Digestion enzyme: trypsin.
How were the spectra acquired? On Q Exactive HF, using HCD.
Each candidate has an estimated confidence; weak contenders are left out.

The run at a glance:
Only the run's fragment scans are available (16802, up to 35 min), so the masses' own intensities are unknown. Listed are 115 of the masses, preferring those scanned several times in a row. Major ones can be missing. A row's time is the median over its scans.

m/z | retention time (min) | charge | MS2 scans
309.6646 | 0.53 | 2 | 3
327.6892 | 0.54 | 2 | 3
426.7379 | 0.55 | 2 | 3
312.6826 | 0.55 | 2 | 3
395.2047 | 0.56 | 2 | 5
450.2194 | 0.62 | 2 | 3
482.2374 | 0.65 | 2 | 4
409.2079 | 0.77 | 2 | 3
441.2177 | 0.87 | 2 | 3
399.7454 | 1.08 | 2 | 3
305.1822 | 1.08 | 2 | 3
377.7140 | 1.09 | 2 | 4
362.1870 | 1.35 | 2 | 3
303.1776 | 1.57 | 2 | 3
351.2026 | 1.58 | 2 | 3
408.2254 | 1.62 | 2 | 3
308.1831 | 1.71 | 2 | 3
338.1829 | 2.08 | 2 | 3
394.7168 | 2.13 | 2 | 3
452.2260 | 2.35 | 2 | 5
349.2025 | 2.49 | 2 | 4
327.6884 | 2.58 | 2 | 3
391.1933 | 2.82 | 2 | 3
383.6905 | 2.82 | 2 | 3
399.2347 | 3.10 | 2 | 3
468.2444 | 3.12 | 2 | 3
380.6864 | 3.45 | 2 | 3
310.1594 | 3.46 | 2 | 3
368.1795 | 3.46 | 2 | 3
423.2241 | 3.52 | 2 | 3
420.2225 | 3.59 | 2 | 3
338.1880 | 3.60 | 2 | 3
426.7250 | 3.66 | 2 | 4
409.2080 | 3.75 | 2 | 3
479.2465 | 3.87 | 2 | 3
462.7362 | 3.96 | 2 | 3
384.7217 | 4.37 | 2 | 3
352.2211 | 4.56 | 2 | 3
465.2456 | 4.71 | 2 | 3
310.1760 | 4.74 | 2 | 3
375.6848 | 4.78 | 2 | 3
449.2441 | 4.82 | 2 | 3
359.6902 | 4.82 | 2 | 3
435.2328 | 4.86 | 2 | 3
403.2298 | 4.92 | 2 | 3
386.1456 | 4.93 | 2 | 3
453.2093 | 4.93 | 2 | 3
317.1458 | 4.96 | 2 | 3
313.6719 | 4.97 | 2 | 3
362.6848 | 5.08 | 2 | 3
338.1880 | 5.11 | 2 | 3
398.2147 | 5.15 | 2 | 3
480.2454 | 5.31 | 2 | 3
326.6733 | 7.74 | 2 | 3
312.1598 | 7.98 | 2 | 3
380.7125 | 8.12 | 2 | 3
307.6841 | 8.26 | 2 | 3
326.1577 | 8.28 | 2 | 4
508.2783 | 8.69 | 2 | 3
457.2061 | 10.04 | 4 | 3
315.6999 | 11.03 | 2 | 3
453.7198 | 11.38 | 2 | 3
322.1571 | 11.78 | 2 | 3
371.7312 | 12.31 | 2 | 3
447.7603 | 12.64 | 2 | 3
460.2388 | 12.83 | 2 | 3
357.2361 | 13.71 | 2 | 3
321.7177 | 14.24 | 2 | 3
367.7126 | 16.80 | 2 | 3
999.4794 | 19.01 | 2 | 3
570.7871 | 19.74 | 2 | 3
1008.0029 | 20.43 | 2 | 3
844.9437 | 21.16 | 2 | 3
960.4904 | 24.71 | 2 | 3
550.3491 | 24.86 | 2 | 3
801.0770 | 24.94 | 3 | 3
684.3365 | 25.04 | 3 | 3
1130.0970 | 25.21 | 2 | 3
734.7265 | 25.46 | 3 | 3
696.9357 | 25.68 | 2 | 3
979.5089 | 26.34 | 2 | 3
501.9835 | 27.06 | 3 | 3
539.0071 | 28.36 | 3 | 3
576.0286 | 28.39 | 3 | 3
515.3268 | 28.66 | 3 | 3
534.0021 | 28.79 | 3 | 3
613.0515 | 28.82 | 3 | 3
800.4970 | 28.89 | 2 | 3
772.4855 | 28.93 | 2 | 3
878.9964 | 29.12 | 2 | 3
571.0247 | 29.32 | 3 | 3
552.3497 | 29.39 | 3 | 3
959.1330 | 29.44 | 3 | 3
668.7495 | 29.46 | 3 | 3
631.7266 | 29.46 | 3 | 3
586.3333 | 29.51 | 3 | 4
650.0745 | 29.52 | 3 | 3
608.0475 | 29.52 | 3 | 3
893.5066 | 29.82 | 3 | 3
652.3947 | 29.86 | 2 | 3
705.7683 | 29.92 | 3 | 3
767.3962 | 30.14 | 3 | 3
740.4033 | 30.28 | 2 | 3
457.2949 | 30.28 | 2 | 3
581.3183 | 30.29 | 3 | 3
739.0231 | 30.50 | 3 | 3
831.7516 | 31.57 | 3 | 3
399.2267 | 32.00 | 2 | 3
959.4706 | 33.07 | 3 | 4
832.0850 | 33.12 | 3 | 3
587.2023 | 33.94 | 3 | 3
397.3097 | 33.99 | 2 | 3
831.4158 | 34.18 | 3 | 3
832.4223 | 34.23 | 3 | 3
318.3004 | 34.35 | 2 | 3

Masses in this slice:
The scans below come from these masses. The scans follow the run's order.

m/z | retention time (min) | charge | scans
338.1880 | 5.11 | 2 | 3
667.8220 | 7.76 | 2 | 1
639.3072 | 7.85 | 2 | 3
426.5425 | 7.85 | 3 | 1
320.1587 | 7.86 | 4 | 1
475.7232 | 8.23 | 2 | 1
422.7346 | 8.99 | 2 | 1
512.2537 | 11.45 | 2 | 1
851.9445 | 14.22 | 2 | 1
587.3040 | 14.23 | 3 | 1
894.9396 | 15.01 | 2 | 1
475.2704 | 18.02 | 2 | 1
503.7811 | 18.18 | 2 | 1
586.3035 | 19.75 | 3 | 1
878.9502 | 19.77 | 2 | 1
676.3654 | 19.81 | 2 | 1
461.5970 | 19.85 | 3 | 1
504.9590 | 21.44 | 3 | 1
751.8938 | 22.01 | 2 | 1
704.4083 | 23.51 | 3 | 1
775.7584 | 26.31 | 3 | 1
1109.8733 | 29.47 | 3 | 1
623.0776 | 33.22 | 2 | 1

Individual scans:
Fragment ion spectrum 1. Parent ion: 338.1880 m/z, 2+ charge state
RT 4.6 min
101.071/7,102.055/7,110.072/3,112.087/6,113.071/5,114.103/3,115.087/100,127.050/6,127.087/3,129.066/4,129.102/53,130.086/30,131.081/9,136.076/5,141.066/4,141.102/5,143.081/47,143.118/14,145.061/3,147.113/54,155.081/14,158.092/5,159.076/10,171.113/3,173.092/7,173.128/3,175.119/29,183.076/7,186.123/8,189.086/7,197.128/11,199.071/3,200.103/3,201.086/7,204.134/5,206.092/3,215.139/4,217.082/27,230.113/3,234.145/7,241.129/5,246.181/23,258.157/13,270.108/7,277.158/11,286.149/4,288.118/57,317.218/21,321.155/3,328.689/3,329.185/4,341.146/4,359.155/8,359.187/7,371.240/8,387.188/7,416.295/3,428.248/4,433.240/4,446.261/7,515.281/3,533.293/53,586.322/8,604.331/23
Ions assigned:
147.113 y1 +K
246.181 y2 +V
317.218 y3 +A
446.261 y4 +E
533.293 y5 +S
604.331 y6 +A
143.081 b2 +AA
230.113 b3 +S
359.155 b4 +E
129.102 y1-H2O
130.086 y1-NH3
428.248 y4-H2O
515.281 y5-H2O
586.322 y6-H2O
341.146 b4-H2O
115.087 a2
329.185 prec-H2O++
131.081 internal AS-CO
141.066 internal AS-H2O
143.118 internal AV-CO
159.076 internal AS
171.113 internal AV
173.092 internal EA-CO
183.076 internal EA-H2O
189.086 internal SE-CO
199.071 internal SE-H2O
201.086 internal EA
217.082 internal SE
270.108 internal ASE-H2O
288.118 internal ASE
387.188 internal SEAV
102.055 immonium E
Top hit: AASEAVK, 99%

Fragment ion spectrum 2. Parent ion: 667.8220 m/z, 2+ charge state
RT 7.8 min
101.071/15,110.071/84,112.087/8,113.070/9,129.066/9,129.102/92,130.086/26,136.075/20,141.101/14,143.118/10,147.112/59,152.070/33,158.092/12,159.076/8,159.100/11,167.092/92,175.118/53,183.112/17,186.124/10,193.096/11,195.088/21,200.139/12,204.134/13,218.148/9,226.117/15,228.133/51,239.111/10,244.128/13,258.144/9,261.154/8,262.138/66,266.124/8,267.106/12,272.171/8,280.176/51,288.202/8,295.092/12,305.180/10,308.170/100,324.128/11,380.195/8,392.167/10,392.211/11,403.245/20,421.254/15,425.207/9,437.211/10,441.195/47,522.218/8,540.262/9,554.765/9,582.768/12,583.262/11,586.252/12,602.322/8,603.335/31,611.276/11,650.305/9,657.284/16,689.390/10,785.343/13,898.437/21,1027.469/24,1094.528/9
Ions assigned:
175.118 y1 +R
392.167 y3 +GC[+57.0215]
586.252 y4 +H[+57.0215]
657.284 y5 +A
785.343 y6 +Q
898.437 y7 +L
1027.469 y8 +E
582.768 y9++ +H
611.276 y10++ +G
308.170 b3 +LGH
437.211 b4 +E
158.092 y1-NH3
143.118 a2
280.176 a3
324.128 internal GHE
101.071 immonium Q
110.071 immonium H
112.087 immonium R-NH3
Top hit: LGHELQAH[+57.0215]GC[+57.0215]R, 90%

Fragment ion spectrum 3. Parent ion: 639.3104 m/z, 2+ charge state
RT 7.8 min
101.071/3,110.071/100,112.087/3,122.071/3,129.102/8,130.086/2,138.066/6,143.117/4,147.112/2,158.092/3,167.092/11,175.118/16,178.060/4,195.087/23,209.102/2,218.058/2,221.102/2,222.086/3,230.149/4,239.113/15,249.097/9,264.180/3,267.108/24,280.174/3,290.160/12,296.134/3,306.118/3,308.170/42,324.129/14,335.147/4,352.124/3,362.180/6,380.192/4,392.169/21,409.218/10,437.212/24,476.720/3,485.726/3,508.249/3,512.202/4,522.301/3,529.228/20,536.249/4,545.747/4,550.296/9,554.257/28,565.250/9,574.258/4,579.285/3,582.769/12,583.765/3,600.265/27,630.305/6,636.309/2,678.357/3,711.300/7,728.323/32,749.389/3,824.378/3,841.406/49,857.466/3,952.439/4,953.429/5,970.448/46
Against scan 2, the neutral mass is about 57.02 Da lighter. Shared peaks include scan 2's b3, b4, y1 and y3. Shifted by that mass: scan 2's y4 to 529.228, y5 to 600.265, y6 to 728.323, y7 to 841.406, y8 to 970.448.
Ions assigned:
175.118 y1 +R
335.147 y2 +C[+57.0215]
392.169 y3 +G
529.228 y4 +H
600.265 y5 +A
728.323 y6 +Q
841.406 y7 +L
970.448 y8 +E
485.726 y8++
554.257 y9++ +H
582.769 y10++ +G
308.170 b3 +LGH
437.212 b4 +E
550.296 b5 +L
678.357 b6 +Q
749.389 b7 +A
158.092 y1-NH3
512.202 y4-NH3
711.300 y6-NH3
824.378 y7-NH3
952.439 y8-H2O
953.429 y8-NH3
476.720 y8-H2O++
545.747 y9-NH3++
574.258 y10-NH3++
290.160 b3-H2O
143.117 a2
280.174 a3
409.218 a4
522.301 a5
630.305 prec-H2O++
167.092 internal GH-CO
195.087 internal GH
209.102 internal AH
218.058 internal GC[+57.0215]
239.113 internal HE-CO
249.097 internal HE-H2O
267.108 internal HE
306.118 internal GHE-H2O
324.129 internal GHE
362.180 internal HEL-H2O
380.192 internal HEL
508.249 internal HELQ
101.071 immonium Q
110.071 immonium H
112.087 immonium R-NH3
Top hit: LGHELQAHGC[+57.0215]R, 99%

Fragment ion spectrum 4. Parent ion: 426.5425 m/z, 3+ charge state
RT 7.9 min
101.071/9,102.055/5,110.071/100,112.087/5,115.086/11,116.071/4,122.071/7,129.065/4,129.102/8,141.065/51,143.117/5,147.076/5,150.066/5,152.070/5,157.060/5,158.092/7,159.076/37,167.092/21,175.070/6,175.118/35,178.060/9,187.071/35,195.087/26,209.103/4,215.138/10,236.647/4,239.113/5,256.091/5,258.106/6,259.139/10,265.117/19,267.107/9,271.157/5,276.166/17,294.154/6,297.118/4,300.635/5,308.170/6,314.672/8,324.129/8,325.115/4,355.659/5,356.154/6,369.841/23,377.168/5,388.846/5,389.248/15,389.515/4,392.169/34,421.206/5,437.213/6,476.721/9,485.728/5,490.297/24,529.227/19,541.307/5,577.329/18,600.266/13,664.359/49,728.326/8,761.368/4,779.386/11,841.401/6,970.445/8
The same neutral mass as scan 3, in a different charge state and at about the same time. Shared peaks include that scan's y1, y3, y4, y5, y6, y7, y8 and y8++.
Ions assigned:
175.118 y1 +R
392.169 y3 +GC[+57.0215]
529.227 y4 +H
265.117 y4++
600.266 y5 +A
300.635 y5++
728.326 y6 +Q
841.401 y7 +L
421.206 y7++
970.445 y8 +E
485.728 y8++
369.841 y9+++ +H
388.846 y10+++ +G
308.170 b3 +LGH
437.213 b4 +E
158.092 y1-NH3
356.154 y6-NH3++
476.721 y8-H2O++
143.117 a2
324.129 internal GHE
101.071 immonium Q
102.055 immonium E
110.071 immonium H
112.087 immonium R-NH3
Top hit: LGHELQAHGC[+57.0215]R, 99%

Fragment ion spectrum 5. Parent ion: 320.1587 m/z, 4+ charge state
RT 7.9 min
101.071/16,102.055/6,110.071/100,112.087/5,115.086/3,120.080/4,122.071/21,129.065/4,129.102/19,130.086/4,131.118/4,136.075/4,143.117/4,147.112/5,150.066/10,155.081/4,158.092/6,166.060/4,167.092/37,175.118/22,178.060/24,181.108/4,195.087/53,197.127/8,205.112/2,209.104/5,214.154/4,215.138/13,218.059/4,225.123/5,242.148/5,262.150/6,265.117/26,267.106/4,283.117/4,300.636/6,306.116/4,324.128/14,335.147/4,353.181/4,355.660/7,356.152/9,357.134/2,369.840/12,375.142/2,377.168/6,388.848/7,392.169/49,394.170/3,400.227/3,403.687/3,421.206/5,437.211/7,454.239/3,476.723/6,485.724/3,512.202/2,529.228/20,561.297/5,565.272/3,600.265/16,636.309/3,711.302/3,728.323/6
The same neutral mass as scan 4, in a different charge state and at about the same time. The peaks in common include scan 4's y4++, y5, y5++, y6, y7++, y8++, y9+++ and y10+++.
Ions assigned:
175.118 y1 +R
335.147 y2 +C[+57.0215]
392.169 y3 +G
529.228 y4 +H
265.117 y4++
600.265 y5 +A
300.636 y5++
728.323 y6 +Q
421.206 y7++ +L
485.724 y8++ +E
369.840 y9+++ +H
388.848 y10+++ +G
437.211 b4
158.092 y1-NH3
375.142 y3-NH3
512.202 y4-NH3
711.302 y6-NH3
356.152 y6-NH3++
476.723 y8-H2O++
143.117 a2
167.092 internal GH-CO
181.108 internal AH-CO
195.087 internal GH
209.104 internal AH
214.154 internal LQ-CO
218.059 internal GC[+57.0215]
242.148 internal LQ
267.106 internal HE
306.116 internal GHE-H2O
324.128 internal GHE
101.071 immonium Q
102.055 immonium E
110.071 immonium H
112.087 immonium R-NH3
Top hit: LGHELQAHGC[+57.0215]R, 99%

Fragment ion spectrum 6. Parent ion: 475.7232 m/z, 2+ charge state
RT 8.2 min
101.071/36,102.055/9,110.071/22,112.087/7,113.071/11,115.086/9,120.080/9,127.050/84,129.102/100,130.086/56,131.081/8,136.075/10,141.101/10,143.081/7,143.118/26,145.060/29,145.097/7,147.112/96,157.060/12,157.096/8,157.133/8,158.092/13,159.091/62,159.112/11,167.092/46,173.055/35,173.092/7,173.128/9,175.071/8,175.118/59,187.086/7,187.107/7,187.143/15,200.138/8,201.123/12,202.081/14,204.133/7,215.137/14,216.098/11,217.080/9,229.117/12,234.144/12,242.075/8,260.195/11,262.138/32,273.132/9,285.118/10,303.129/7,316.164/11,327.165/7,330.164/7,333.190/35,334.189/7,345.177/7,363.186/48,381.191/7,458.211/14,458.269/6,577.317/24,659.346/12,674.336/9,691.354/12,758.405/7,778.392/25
Ions assigned:
147.112 y1 +K
262.138 y2 +D
363.186 y3 +T
577.317 y5 +TL
691.354 y6 +N
778.392 y7 +S
173.055 b2 +GD
129.102 y1-H2O
130.086 y1-NH3
345.177 y3-H2O
674.336 y6-NH3
242.075 b3-H2O
145.060 a2
285.118 internal SNT-H2O
303.129 internal SNT
330.164 internal LTD
Top hit: GDSNTLTDK, 99%

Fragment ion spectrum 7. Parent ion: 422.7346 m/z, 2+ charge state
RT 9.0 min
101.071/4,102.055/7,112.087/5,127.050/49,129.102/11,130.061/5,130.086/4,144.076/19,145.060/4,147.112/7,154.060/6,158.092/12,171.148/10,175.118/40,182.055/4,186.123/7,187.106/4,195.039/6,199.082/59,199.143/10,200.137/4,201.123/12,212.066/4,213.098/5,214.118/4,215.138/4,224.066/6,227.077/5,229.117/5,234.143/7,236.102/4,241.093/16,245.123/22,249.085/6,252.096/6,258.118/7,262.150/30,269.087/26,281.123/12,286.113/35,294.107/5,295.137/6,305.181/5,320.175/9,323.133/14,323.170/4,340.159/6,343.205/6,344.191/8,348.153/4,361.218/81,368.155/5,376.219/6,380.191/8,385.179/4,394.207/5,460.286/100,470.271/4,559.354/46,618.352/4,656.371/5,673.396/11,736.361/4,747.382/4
Ions assigned:
175.118 y1 +R
262.150 y2 +S
361.218 y3 +V
460.286 y4 +V
559.354 y5 +V
673.396 y6 +N
286.113 b2 +[+57.0215]-NN
385.179 b3 +V
158.092 y1-NH3
245.123 y2-NH3
343.205 y3-H2O
344.191 y3-NH3
656.371 y6-NH3
269.087 b2-NH3
368.155 b3-NH3
144.076 a1
258.118 a2
171.148 internal VV-CO
186.123 internal NV-CO
187.106 internal VS
199.143 internal VV
214.118 internal NV
112.087 immonium R-NH3
Top hit: [+57.0215]-NNVVVSR, 85%

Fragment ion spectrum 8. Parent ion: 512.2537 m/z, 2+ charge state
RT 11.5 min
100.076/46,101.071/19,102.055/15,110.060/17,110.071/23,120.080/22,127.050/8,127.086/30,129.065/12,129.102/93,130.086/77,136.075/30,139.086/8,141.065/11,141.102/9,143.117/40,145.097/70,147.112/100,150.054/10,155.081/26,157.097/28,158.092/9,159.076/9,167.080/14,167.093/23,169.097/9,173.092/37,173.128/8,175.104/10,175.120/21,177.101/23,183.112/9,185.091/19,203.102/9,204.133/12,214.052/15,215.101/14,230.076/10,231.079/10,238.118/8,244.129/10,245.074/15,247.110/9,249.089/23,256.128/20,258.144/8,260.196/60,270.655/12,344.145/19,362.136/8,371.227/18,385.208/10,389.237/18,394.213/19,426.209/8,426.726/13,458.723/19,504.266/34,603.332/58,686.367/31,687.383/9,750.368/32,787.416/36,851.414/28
Ions assigned:
147.112 y1 +K
260.196 y2 +L
389.237 y3 +E
504.266 y4 +D
603.332 y5 +V
750.368 y6 +M[+15.9949]
851.414 y7 +T
426.209 y7++
173.092 b2 +AT
129.102 y1-H2O
130.086 y1-NH3
371.227 y3-H2O
686.367 y6-CH4SO
787.416 y7-CH4SO
394.213 y7-CH4SO++
155.081 b2-H2O
256.128 b3-H2O
145.097 a2
344.145 internal VDE
362.136 internal M[+15.9949]VD
102.055 immonium E
Top hit: ATTM[+15.9949]VDELK, 99%

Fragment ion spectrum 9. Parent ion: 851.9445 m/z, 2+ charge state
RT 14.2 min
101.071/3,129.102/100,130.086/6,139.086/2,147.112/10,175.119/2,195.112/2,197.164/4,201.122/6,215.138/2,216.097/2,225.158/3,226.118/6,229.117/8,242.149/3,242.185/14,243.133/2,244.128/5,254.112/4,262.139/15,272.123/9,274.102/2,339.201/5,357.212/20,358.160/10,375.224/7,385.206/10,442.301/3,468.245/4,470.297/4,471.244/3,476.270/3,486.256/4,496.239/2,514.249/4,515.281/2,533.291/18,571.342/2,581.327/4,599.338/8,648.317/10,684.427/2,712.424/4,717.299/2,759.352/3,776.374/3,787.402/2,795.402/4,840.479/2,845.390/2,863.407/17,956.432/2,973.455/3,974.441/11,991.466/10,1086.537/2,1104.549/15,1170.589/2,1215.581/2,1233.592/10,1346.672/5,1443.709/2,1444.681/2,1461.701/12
Ions assigned:
147.112 y1 +K
262.139 y2 +D
375.224 y3 +L
476.270 y4 +T
533.291 y5 +G
648.317 y6 +D
776.374 y7 +Q
863.407 y8 +S
991.466 y9 +Q
496.239 y9++
1104.549 y10 +I
1233.592 y11 +E
1346.672 y12 +L
1461.701 y13 +D
795.402 y14++ +K
242.185 b2 +LK
357.212 b3 +D
470.297 b4 +L
599.338 b5 +E
712.424 b6 +I
840.479 b7 +Q
1170.589 b10 +SQD
129.102 y1-H2O
130.086 y1-NH3
244.128 y2-H2O
515.281 y5-H2O
759.352 y7-NH3
845.390 y8-H2O
973.455 y9-H2O
974.441 y9-NH3
1086.537 y10-H2O
1215.581 y11-H2O
1444.681 y13-NH3
225.158 b2-NH3
339.201 b3-H2O
581.327 b5-H2O
442.301 a4
571.342 a5
684.427 a6
201.122 internal DL-CO
215.138 internal TL
216.097 internal QS
229.117 internal DL
242.149 internal IQ
243.133 internal LE
274.102 internal DGT
358.160 internal DLE
471.244 internal DLEI
486.256 internal KDLE
101.071 immonium Q
Top hit: LKDLEIQSQDGTLDK, 99%

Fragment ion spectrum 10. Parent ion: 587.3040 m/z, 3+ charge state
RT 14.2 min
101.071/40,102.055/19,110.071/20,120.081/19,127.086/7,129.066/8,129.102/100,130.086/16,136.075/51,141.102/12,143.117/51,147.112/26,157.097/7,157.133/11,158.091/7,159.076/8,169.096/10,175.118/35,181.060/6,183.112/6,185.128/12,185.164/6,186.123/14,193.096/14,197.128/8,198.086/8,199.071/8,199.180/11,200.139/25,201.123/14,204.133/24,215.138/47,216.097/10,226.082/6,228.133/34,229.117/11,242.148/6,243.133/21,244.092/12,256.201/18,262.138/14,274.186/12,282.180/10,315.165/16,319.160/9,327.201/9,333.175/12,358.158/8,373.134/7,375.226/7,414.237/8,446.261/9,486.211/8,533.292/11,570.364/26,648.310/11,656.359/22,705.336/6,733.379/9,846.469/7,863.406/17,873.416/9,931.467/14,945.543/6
Relative to scan 9, the neutral mass is about 57.02 Da heavier. Recurring here: scan 9's y1, y2, y3, y5, y6 and y8. Shifted by that mass: scan 9's b3 to 414.237, b5 to 656.359.
Ions assigned:
147.112 y1 +K
262.138 y2 +D
375.226 y3 +L
533.292 y5 +GT
648.310 y6 +D
863.406 y8 +SQ
414.237 b3 +[+57.0215]-LKD
656.359 b5 +LE
129.102 y1-H2O
130.086 y1-NH3
282.180 b2-NH3
141.102 b2-H2O++
143.117 a1
101.071 immonium Q
102.055 immonium E
Top hit: [+57.0215]-LKDLEIQSQDGTLDK, 70%

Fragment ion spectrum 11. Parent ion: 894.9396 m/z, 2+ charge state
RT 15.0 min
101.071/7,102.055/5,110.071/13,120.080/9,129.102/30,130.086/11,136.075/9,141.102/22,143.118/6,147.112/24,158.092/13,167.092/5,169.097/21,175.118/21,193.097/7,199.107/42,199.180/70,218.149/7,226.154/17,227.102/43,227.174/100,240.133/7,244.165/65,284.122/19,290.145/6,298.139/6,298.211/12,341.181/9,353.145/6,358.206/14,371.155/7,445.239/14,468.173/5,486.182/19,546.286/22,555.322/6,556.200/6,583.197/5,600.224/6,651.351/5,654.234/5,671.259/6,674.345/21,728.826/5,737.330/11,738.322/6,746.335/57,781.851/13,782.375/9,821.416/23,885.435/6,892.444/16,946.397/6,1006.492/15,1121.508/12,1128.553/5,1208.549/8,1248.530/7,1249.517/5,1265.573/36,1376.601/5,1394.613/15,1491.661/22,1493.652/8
Ions assigned:
147.112 y1 +K
244.165 y2 +P
358.206 y3 +N
445.239 y4 +S
546.286 y5 +T
674.345 y6 +Q
821.416 y7 +F
892.444 y8 +A
1006.492 y9 +N
1121.508 y10 +D
1208.549 y11 +S
1265.573 y12 +G
1394.613 y13 +E
1491.661 y14 +P
746.335 y14++
781.851 y15++ +A
227.174 b2 +IL
298.211 b3 +A
129.102 y1-H2O
130.086 y1-NH3
226.154 y2-H2O
341.181 y3-NH3
1376.601 y13-H2O
737.330 y14-H2O++
199.180 a2
141.102 internal AP-CO
169.097 internal AP
199.107 internal PE-CO
227.102 internal PE
284.122 internal PEG
298.139 internal APE
371.155 internal PEGS
486.182 internal PEGSD
600.224 internal PEGSDN
101.071 immonium Q
102.055 immonium E
120.080 immonium F
Top hit: ILAPEGSDNAFQTSNPK, 99%

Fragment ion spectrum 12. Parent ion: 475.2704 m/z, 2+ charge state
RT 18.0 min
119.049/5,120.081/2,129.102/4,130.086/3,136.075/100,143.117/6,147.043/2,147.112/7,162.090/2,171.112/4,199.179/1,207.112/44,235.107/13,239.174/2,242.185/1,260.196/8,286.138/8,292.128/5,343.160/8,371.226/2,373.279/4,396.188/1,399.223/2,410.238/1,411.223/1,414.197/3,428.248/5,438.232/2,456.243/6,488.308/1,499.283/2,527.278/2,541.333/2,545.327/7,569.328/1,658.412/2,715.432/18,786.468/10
Ions assigned:
147.112 y1 +K
260.196 y2 +I
373.279 y3 +I
488.308 y4 +D
545.327 y5 +G
658.412 y6 +I
715.432 y7 +G
786.468 y8 +A
235.107 b2 +YA
292.128 b3 +G
129.102 y1-H2O
130.086 y1-NH3
242.185 y2-H2O
207.112 a2
143.117 internal GI-CO
171.112 internal GI
286.138 internal IGD
343.160 internal GIGD
399.223 internal IGDI
136.075 immonium Y
Top hit: YAGIGDIIK, 99%

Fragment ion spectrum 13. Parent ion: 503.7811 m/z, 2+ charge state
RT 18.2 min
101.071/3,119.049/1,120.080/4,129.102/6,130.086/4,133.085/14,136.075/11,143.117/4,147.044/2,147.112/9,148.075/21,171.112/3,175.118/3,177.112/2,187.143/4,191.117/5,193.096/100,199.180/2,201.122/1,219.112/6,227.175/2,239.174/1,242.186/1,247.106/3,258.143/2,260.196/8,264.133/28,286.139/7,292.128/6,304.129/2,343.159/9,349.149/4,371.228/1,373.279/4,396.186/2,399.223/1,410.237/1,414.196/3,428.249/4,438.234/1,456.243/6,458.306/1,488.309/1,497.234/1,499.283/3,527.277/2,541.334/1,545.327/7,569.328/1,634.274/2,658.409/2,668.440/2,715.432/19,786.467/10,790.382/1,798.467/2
Against scan 12, the neutral mass is about 57.02 Da heavier. Recurring here: scan 12's y1, y2, y3, y4, y5, y6, y7 and y8. Moved by the same mass: scan 12's b2 to 292.128, b3 to 349.149.
Ions assigned:
147.112 y1 +K
260.196 y2 +I
373.279 y3 +I
488.309 y4 +D
545.327 y5 +G
658.409 y6 +I
715.432 y7 +G
786.467 y8 +A
292.128 b2 +[+57.0215]-YA
349.149 b3 +G
634.274 b6 +IGD
129.102 y1-H2O
130.086 y1-NH3
242.186 y2-H2O
193.096 a1
264.133 a2
143.117 internal GI-CO
171.112 internal GI
199.180 internal II-CO
227.175 internal II
286.139 internal IGD
343.159 internal GIGD
399.223 internal IGDI
136.075 immonium Y
Top hit: [+57.0215]-YAGIGDIIK, 85%

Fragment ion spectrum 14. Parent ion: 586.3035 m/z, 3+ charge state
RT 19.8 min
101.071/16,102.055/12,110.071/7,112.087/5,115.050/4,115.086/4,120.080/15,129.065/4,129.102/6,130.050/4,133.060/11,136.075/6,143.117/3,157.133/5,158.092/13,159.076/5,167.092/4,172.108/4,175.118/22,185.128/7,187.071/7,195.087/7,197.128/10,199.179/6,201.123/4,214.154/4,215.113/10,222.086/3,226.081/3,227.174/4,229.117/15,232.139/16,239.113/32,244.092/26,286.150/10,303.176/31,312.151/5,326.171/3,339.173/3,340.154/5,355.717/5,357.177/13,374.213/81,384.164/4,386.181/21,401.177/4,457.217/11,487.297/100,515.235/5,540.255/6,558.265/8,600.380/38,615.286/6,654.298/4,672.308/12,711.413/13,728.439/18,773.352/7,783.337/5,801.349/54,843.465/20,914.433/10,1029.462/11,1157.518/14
Ions assigned:
175.118 y1 +R
232.139 y2 +G
303.176 y3 +A
374.213 y4 +A
487.297 y5 +L
600.380 y6 +L
728.439 y7 +Q
843.465 y8 +D
239.113 b2 +TH
386.181 b3 +F
457.217 b4 +A
558.265 b5 +T
615.286 b6 +G
672.308 b7 +G
801.349 b8 +E
401.177 b8++
914.433 b9 +L
1029.462 b10 +D
515.235 b10++
1157.518 b11 +Q
158.092 y1-NH3
215.113 y2-NH3
286.150 y3-NH3
711.413 y7-NH3
540.255 b5-H2O
654.298 b7-H2O
783.337 b8-H2O
773.352 a8
115.050 internal GG
129.065 internal AG
157.133 internal LA-CO
159.076 internal TG
185.128 internal LA
187.071 internal GE
199.179 internal LL-CO
201.123 internal LD-CO
227.174 internal LL
229.117 internal LD
244.092 internal DQ
357.177 internal LDQ
101.071 immonium Q
102.055 immonium E
110.071 immonium H
112.087 immonium R-NH3
120.080 immonium F
Top hit: THFATGGELDQLLAAGR, 99%

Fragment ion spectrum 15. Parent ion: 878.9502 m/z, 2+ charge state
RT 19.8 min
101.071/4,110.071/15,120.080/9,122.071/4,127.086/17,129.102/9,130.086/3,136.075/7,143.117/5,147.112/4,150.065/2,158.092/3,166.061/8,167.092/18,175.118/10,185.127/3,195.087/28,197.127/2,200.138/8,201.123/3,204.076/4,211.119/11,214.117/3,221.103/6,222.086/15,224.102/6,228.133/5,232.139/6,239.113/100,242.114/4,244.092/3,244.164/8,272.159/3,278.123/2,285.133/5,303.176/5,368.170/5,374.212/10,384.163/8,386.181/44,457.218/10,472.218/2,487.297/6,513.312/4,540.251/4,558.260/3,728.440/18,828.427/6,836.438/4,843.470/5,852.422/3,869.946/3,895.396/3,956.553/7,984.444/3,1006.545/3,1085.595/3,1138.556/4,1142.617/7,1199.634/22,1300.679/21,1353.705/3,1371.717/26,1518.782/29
Same neutral mass as scan 14, in a different charge state and at about the same time. Recurring here: scan 14's b5, y1, y2, y3, y4, y5, y7 and y8.
Ions assigned:
175.118 y1 +R
232.139 y2 +G
303.176 y3 +A
374.212 y4 +A
487.297 y5 +L
728.440 y7 +QL
843.470 y8 +D
956.553 y9 +L
1085.595 y10 +E
1142.617 y11 +G
1199.634 y12 +G
1300.679 y13 +T
1371.717 y14 +A
1518.782 y15 +F
828.427 y16++ +H
239.113 b2 +TH
386.181 b3 +F
457.218 b4 +A
558.260 b5 +T
158.092 y1-NH3
1353.705 y14-H2O
221.103 b2-H2O
368.170 b3-H2O
540.251 b5-H2O
211.119 a2
869.946 prec-H2O++
185.127 internal LA
244.092 internal DQ
285.133 internal HF
101.071 immonium Q
110.071 immonium H
120.080 immonium F
Top hit: THFATGGELDQLLAAGR, 99%

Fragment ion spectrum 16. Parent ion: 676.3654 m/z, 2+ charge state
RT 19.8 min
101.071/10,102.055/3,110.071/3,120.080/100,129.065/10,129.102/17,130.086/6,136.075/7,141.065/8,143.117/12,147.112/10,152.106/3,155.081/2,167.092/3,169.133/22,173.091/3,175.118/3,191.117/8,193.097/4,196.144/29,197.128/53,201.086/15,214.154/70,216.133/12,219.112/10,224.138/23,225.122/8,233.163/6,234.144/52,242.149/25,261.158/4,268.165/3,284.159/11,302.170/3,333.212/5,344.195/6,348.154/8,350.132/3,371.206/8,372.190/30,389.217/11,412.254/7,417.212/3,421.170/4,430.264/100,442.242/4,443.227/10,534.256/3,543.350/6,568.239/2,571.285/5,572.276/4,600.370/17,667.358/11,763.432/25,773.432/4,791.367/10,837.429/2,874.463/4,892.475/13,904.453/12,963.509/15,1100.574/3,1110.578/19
Ions assigned:
147.112 y1 +K
234.144 y2 +S
333.212 y3 +V
430.264 y4 +P
543.350 y5 +L
600.370 y6 +G
763.432 y7 +Y
892.475 y8 +E
963.509 y9 +A
1110.578 y10 +F
242.149 b2 +QL
389.217 b3 +F
129.102 y1-H2O
130.086 y1-NH3
216.133 y2-H2O
412.254 y4-H2O
874.463 y8-H2O
224.138 b2-H2O
225.122 b2-NH3
371.206 b3-H2O
372.190 b3-NH3
442.242 b4-H2O
443.227 b4-NH3
571.285 b5-H2O
791.367 b7-H2O
904.453 b8-H2O
1100.574 b10-H2O
101.071 a1
214.154 a2
667.358 prec-H2O++
169.133 internal PV-CO
173.091 internal AE-CO
191.117 internal FA-CO
197.128 internal PV
201.086 internal AE
219.112 internal FA
233.163 internal LF-CO
261.158 internal LF
268.165 internal GLP
284.159 internal PVS
348.154 internal FAE
350.132 internal EYG
421.170 internal AEYG
102.055 immonium E
120.080 immonium F
136.075 immonium Y
Top hit: QLFAEYGLPVSK, 99%

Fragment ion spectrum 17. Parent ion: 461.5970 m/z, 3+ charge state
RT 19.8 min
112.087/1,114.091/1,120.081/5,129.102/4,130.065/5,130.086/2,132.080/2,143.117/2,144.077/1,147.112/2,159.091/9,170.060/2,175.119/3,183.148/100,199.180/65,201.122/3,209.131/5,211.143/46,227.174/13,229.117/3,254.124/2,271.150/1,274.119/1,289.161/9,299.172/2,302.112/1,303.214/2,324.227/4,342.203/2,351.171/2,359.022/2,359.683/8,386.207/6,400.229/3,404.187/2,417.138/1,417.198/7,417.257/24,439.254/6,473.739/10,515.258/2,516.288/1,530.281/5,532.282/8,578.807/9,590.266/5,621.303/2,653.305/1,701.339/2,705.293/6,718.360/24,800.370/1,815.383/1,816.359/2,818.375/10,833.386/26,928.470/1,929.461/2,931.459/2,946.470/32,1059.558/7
Ions assigned:
147.112 y1 +K
303.214 y2 +R
417.257 y3 +N
209.131 y3++
532.282 y4 +D
718.360 y5 +W
359.683 y5++
833.386 y6 +D
417.198 y6++
946.470 y7 +I
473.739 y7++
1059.558 y8 +I
530.281 y8++
578.807 y9++ +P
386.207 y9+++
227.174 b2 +IL
324.227 b3 +P
129.102 y1-H2O
130.086 y1-NH3
400.229 y3-NH3
515.258 y4-NH3
701.339 y5-NH3
351.171 y5-NH3++
815.383 y6-H2O
816.359 y6-NH3
199.180 a2
183.148 internal LP-CO
201.122 internal ID-CO
211.143 internal LP
229.117 internal ID
271.150 internal NR
274.119 internal DW-CO
302.112 internal DW
342.203 internal IID
417.138 internal DWD
439.254 internal PIID
112.087 immonium R-NH3
159.091 immonium W
Top hit: ILPIIDWDNRK, 99%

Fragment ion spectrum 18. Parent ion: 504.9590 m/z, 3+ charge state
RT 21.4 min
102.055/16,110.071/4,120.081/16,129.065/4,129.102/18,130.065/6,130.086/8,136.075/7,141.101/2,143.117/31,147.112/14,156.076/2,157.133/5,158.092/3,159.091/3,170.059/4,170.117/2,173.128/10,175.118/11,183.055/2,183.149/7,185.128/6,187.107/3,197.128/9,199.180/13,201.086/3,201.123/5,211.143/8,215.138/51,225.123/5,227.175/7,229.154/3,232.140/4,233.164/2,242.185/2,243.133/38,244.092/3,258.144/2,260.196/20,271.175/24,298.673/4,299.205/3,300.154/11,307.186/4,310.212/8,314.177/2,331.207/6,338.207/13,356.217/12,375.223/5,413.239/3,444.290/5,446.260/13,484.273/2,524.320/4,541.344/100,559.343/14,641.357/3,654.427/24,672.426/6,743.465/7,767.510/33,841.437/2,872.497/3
Ions assigned:
147.112 y1 +K
260.196 y2 +L
375.223 y3 +D
446.260 y4 +A
559.343 y5 +I
672.426 y6 +L
743.465 y7 +A
872.497 y8 +E
299.205 b2 +[+57.0215]-LK
641.357 b5 +ENV
841.437 b7 +EA
129.102 y1-H2O
130.086 y1-NH3
242.185 y2-H2O
141.101 b2-H2O++
143.117 a1
157.133 internal AL-CO
185.128 internal AL
199.180 internal LI-CO
201.086 internal EA
227.175 internal LI
244.092 internal EN
258.144 internal KE
300.154 internal VEA
413.239 internal VEAL
102.055 immonium E
Top hit: [+57.0215]-LKENVEALIADLK, 70%

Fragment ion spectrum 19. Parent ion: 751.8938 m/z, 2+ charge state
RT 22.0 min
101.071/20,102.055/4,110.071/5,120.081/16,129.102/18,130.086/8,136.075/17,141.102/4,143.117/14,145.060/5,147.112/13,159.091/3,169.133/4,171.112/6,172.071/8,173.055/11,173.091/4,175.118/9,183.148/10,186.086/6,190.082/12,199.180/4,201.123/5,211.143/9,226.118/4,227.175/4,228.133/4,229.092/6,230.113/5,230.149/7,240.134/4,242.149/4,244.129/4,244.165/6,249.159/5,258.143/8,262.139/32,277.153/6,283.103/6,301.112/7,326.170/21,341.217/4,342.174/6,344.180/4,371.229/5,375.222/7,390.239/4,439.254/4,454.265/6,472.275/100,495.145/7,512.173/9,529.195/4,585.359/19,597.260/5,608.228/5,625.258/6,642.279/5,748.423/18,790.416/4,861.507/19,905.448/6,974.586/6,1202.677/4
Ions assigned:
147.112 y1 +K
262.139 y2 +D
375.222 y3 +L
472.275 y4 +P
585.359 y5 +L
748.423 y6 +Y
861.507 y7 +L
974.586 y8 +L
1202.677 y10 +NN
173.055 b2 +DG
301.112 b3 +Q
529.195 b5 +NN
642.279 b6 +L
129.102 y1-H2O
130.086 y1-NH3
244.129 y2-H2O
454.265 y4-H2O
283.103 b3-H2O
512.173 b5-NH3
625.258 b6-NH3
145.060 a2
183.148 internal LP-CO
186.086 internal GQ
199.180 internal LL-CO
211.143 internal LP
227.175 internal LL
228.133 internal NL
229.092 internal NN
249.159 internal LY-CO
277.153 internal LY
326.170 internal PLD
341.217 internal NLL
342.174 internal NNL
390.239 internal LLY
439.254 internal LPLD
101.071 immonium Q
136.075 immonium Y
Top hit: DGQNNLLYLPLDK, 99%

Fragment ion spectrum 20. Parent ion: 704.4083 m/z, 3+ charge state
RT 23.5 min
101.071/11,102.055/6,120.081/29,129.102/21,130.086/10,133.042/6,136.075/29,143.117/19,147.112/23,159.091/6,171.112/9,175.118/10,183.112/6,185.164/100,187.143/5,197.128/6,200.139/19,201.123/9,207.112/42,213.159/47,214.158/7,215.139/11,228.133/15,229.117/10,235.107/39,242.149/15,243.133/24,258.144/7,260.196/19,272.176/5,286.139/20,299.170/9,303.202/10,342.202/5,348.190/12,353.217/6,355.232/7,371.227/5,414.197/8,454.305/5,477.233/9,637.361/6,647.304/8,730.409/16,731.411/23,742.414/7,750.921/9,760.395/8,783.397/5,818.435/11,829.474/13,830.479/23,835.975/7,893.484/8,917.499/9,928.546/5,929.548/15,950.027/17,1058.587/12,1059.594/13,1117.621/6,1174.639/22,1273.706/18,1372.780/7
Ions assigned:
147.112 y1 +K
260.196 y2 +L
818.435 y7
917.499 y8 +V
1117.621 y10 +SL
1174.639 y11 +G
1273.706 y12 +V
637.361 y12++
1372.780 y13 +V
750.921 y14++ +Q
835.975 y16++ +GI
893.484 y17++ +D
950.027 y18++ +L
213.159 b2 +LV
129.102 y1-H2O
130.086 y1-NH3
742.414 y14-NH3++
185.164 a2
258.144 internal GSL
286.139 internal LDG
299.170 internal GIQ
371.227 internal LVGT
414.197 internal DGIQ
101.071 immonium Q
102.055 immonium E
Top hit: LVLDGIQVVGSLVGTREDLK, 99%

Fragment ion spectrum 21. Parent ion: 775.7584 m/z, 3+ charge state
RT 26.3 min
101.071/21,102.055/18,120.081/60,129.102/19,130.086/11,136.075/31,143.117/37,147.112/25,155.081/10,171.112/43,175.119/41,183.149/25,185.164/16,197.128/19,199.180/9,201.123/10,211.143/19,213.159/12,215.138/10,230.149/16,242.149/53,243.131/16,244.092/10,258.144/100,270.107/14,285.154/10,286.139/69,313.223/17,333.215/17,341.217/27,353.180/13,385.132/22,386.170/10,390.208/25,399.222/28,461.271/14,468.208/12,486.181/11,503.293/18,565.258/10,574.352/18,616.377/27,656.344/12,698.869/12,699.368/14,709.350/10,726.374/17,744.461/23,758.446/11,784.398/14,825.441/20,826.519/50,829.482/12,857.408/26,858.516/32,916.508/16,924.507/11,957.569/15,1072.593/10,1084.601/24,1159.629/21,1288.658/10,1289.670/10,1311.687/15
Ions assigned:
147.112 y1 +K
333.215 y3 +SV
461.271 y4 +Q
574.352 y5 +L
744.461 y7 +GL
957.569 y9 +VN
1072.593 y10 +D
1159.629 y11 +S
1288.658 y12 +E
171.112 b2 +VA
242.149 b3 +A
341.217 b4 +V
726.374 b8
825.441 b9 +V
924.507 b10 +V
129.102 y1-H2O
130.086 y1-NH3
709.350 b8-NH3
143.117 a2
313.223 a4
285.154 internal NGL
101.071 immonium Q
102.055 immonium E
1289.670 y12 isotope
Top hit: VAAVVDNGVVLESDVNGLLQSVK, 99%

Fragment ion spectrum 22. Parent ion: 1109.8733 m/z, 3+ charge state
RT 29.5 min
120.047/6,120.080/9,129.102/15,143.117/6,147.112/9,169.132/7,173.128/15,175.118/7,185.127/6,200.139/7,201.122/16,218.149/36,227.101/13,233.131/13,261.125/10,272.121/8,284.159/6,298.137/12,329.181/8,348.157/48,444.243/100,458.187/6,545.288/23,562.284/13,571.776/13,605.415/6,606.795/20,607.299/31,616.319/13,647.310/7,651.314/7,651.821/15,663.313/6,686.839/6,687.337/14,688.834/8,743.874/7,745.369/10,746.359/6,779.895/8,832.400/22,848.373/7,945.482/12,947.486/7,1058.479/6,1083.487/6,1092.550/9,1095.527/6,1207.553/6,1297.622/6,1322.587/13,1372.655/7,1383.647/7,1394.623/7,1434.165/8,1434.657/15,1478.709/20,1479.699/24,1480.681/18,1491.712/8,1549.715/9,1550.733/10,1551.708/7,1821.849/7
Ions assigned: none
Top hit: unknown

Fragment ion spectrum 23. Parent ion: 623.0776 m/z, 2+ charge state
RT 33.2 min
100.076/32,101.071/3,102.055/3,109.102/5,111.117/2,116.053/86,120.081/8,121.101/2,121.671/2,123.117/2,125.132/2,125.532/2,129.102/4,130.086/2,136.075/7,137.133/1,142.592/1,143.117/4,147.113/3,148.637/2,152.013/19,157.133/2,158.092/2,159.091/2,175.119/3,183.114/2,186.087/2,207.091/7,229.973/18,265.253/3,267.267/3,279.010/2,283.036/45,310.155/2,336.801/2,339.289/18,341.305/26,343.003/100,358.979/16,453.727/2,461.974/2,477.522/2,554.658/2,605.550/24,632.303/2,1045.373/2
Ions assigned: none
Top hit: no reliable match

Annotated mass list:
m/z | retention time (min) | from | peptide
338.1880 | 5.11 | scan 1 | AASEAVK
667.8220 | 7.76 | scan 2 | LGHELQAH[+57.0215]GC[+57.0215]R
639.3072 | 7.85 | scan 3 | LGHELQAHGC[+57.0215]R
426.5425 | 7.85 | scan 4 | LGHELQAHGC[+57.0215]R
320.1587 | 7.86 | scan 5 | LGHELQAHGC[+57.0215]R
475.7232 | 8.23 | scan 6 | GDSNTLTDK
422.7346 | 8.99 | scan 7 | [+57.0215]-NNVVVSR
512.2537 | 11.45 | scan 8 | ATTM[+15.9949]VDELK
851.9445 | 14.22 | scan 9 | LKDLEIQSQDGTLDK
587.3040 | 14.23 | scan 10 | [+57.0215]-LKDLEIQSQDGTLDK (uncertain)
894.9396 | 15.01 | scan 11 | ILAPEGSDNAFQTSNPK
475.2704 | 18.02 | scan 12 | YAGIGDIIK
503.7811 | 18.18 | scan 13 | [+57.0215]-YAGIGDIIK
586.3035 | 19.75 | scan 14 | THFATGGELDQLLAAGR
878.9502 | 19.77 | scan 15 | THFATGGELDQLLAAGR
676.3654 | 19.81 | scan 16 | QLFAEYGLPVSK
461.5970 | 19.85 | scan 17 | ILPIIDWDNRK
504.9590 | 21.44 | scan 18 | [+57.0215]-LKENVEALIADLK (uncertain)
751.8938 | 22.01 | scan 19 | DGQNNLLYLPLDK
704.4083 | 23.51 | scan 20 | LVLDGIQVVGSLVGTREDLK
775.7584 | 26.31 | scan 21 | VAAVVDNGVVLESDVNGLLQSVK
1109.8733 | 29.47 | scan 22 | unknown
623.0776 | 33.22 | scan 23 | unknown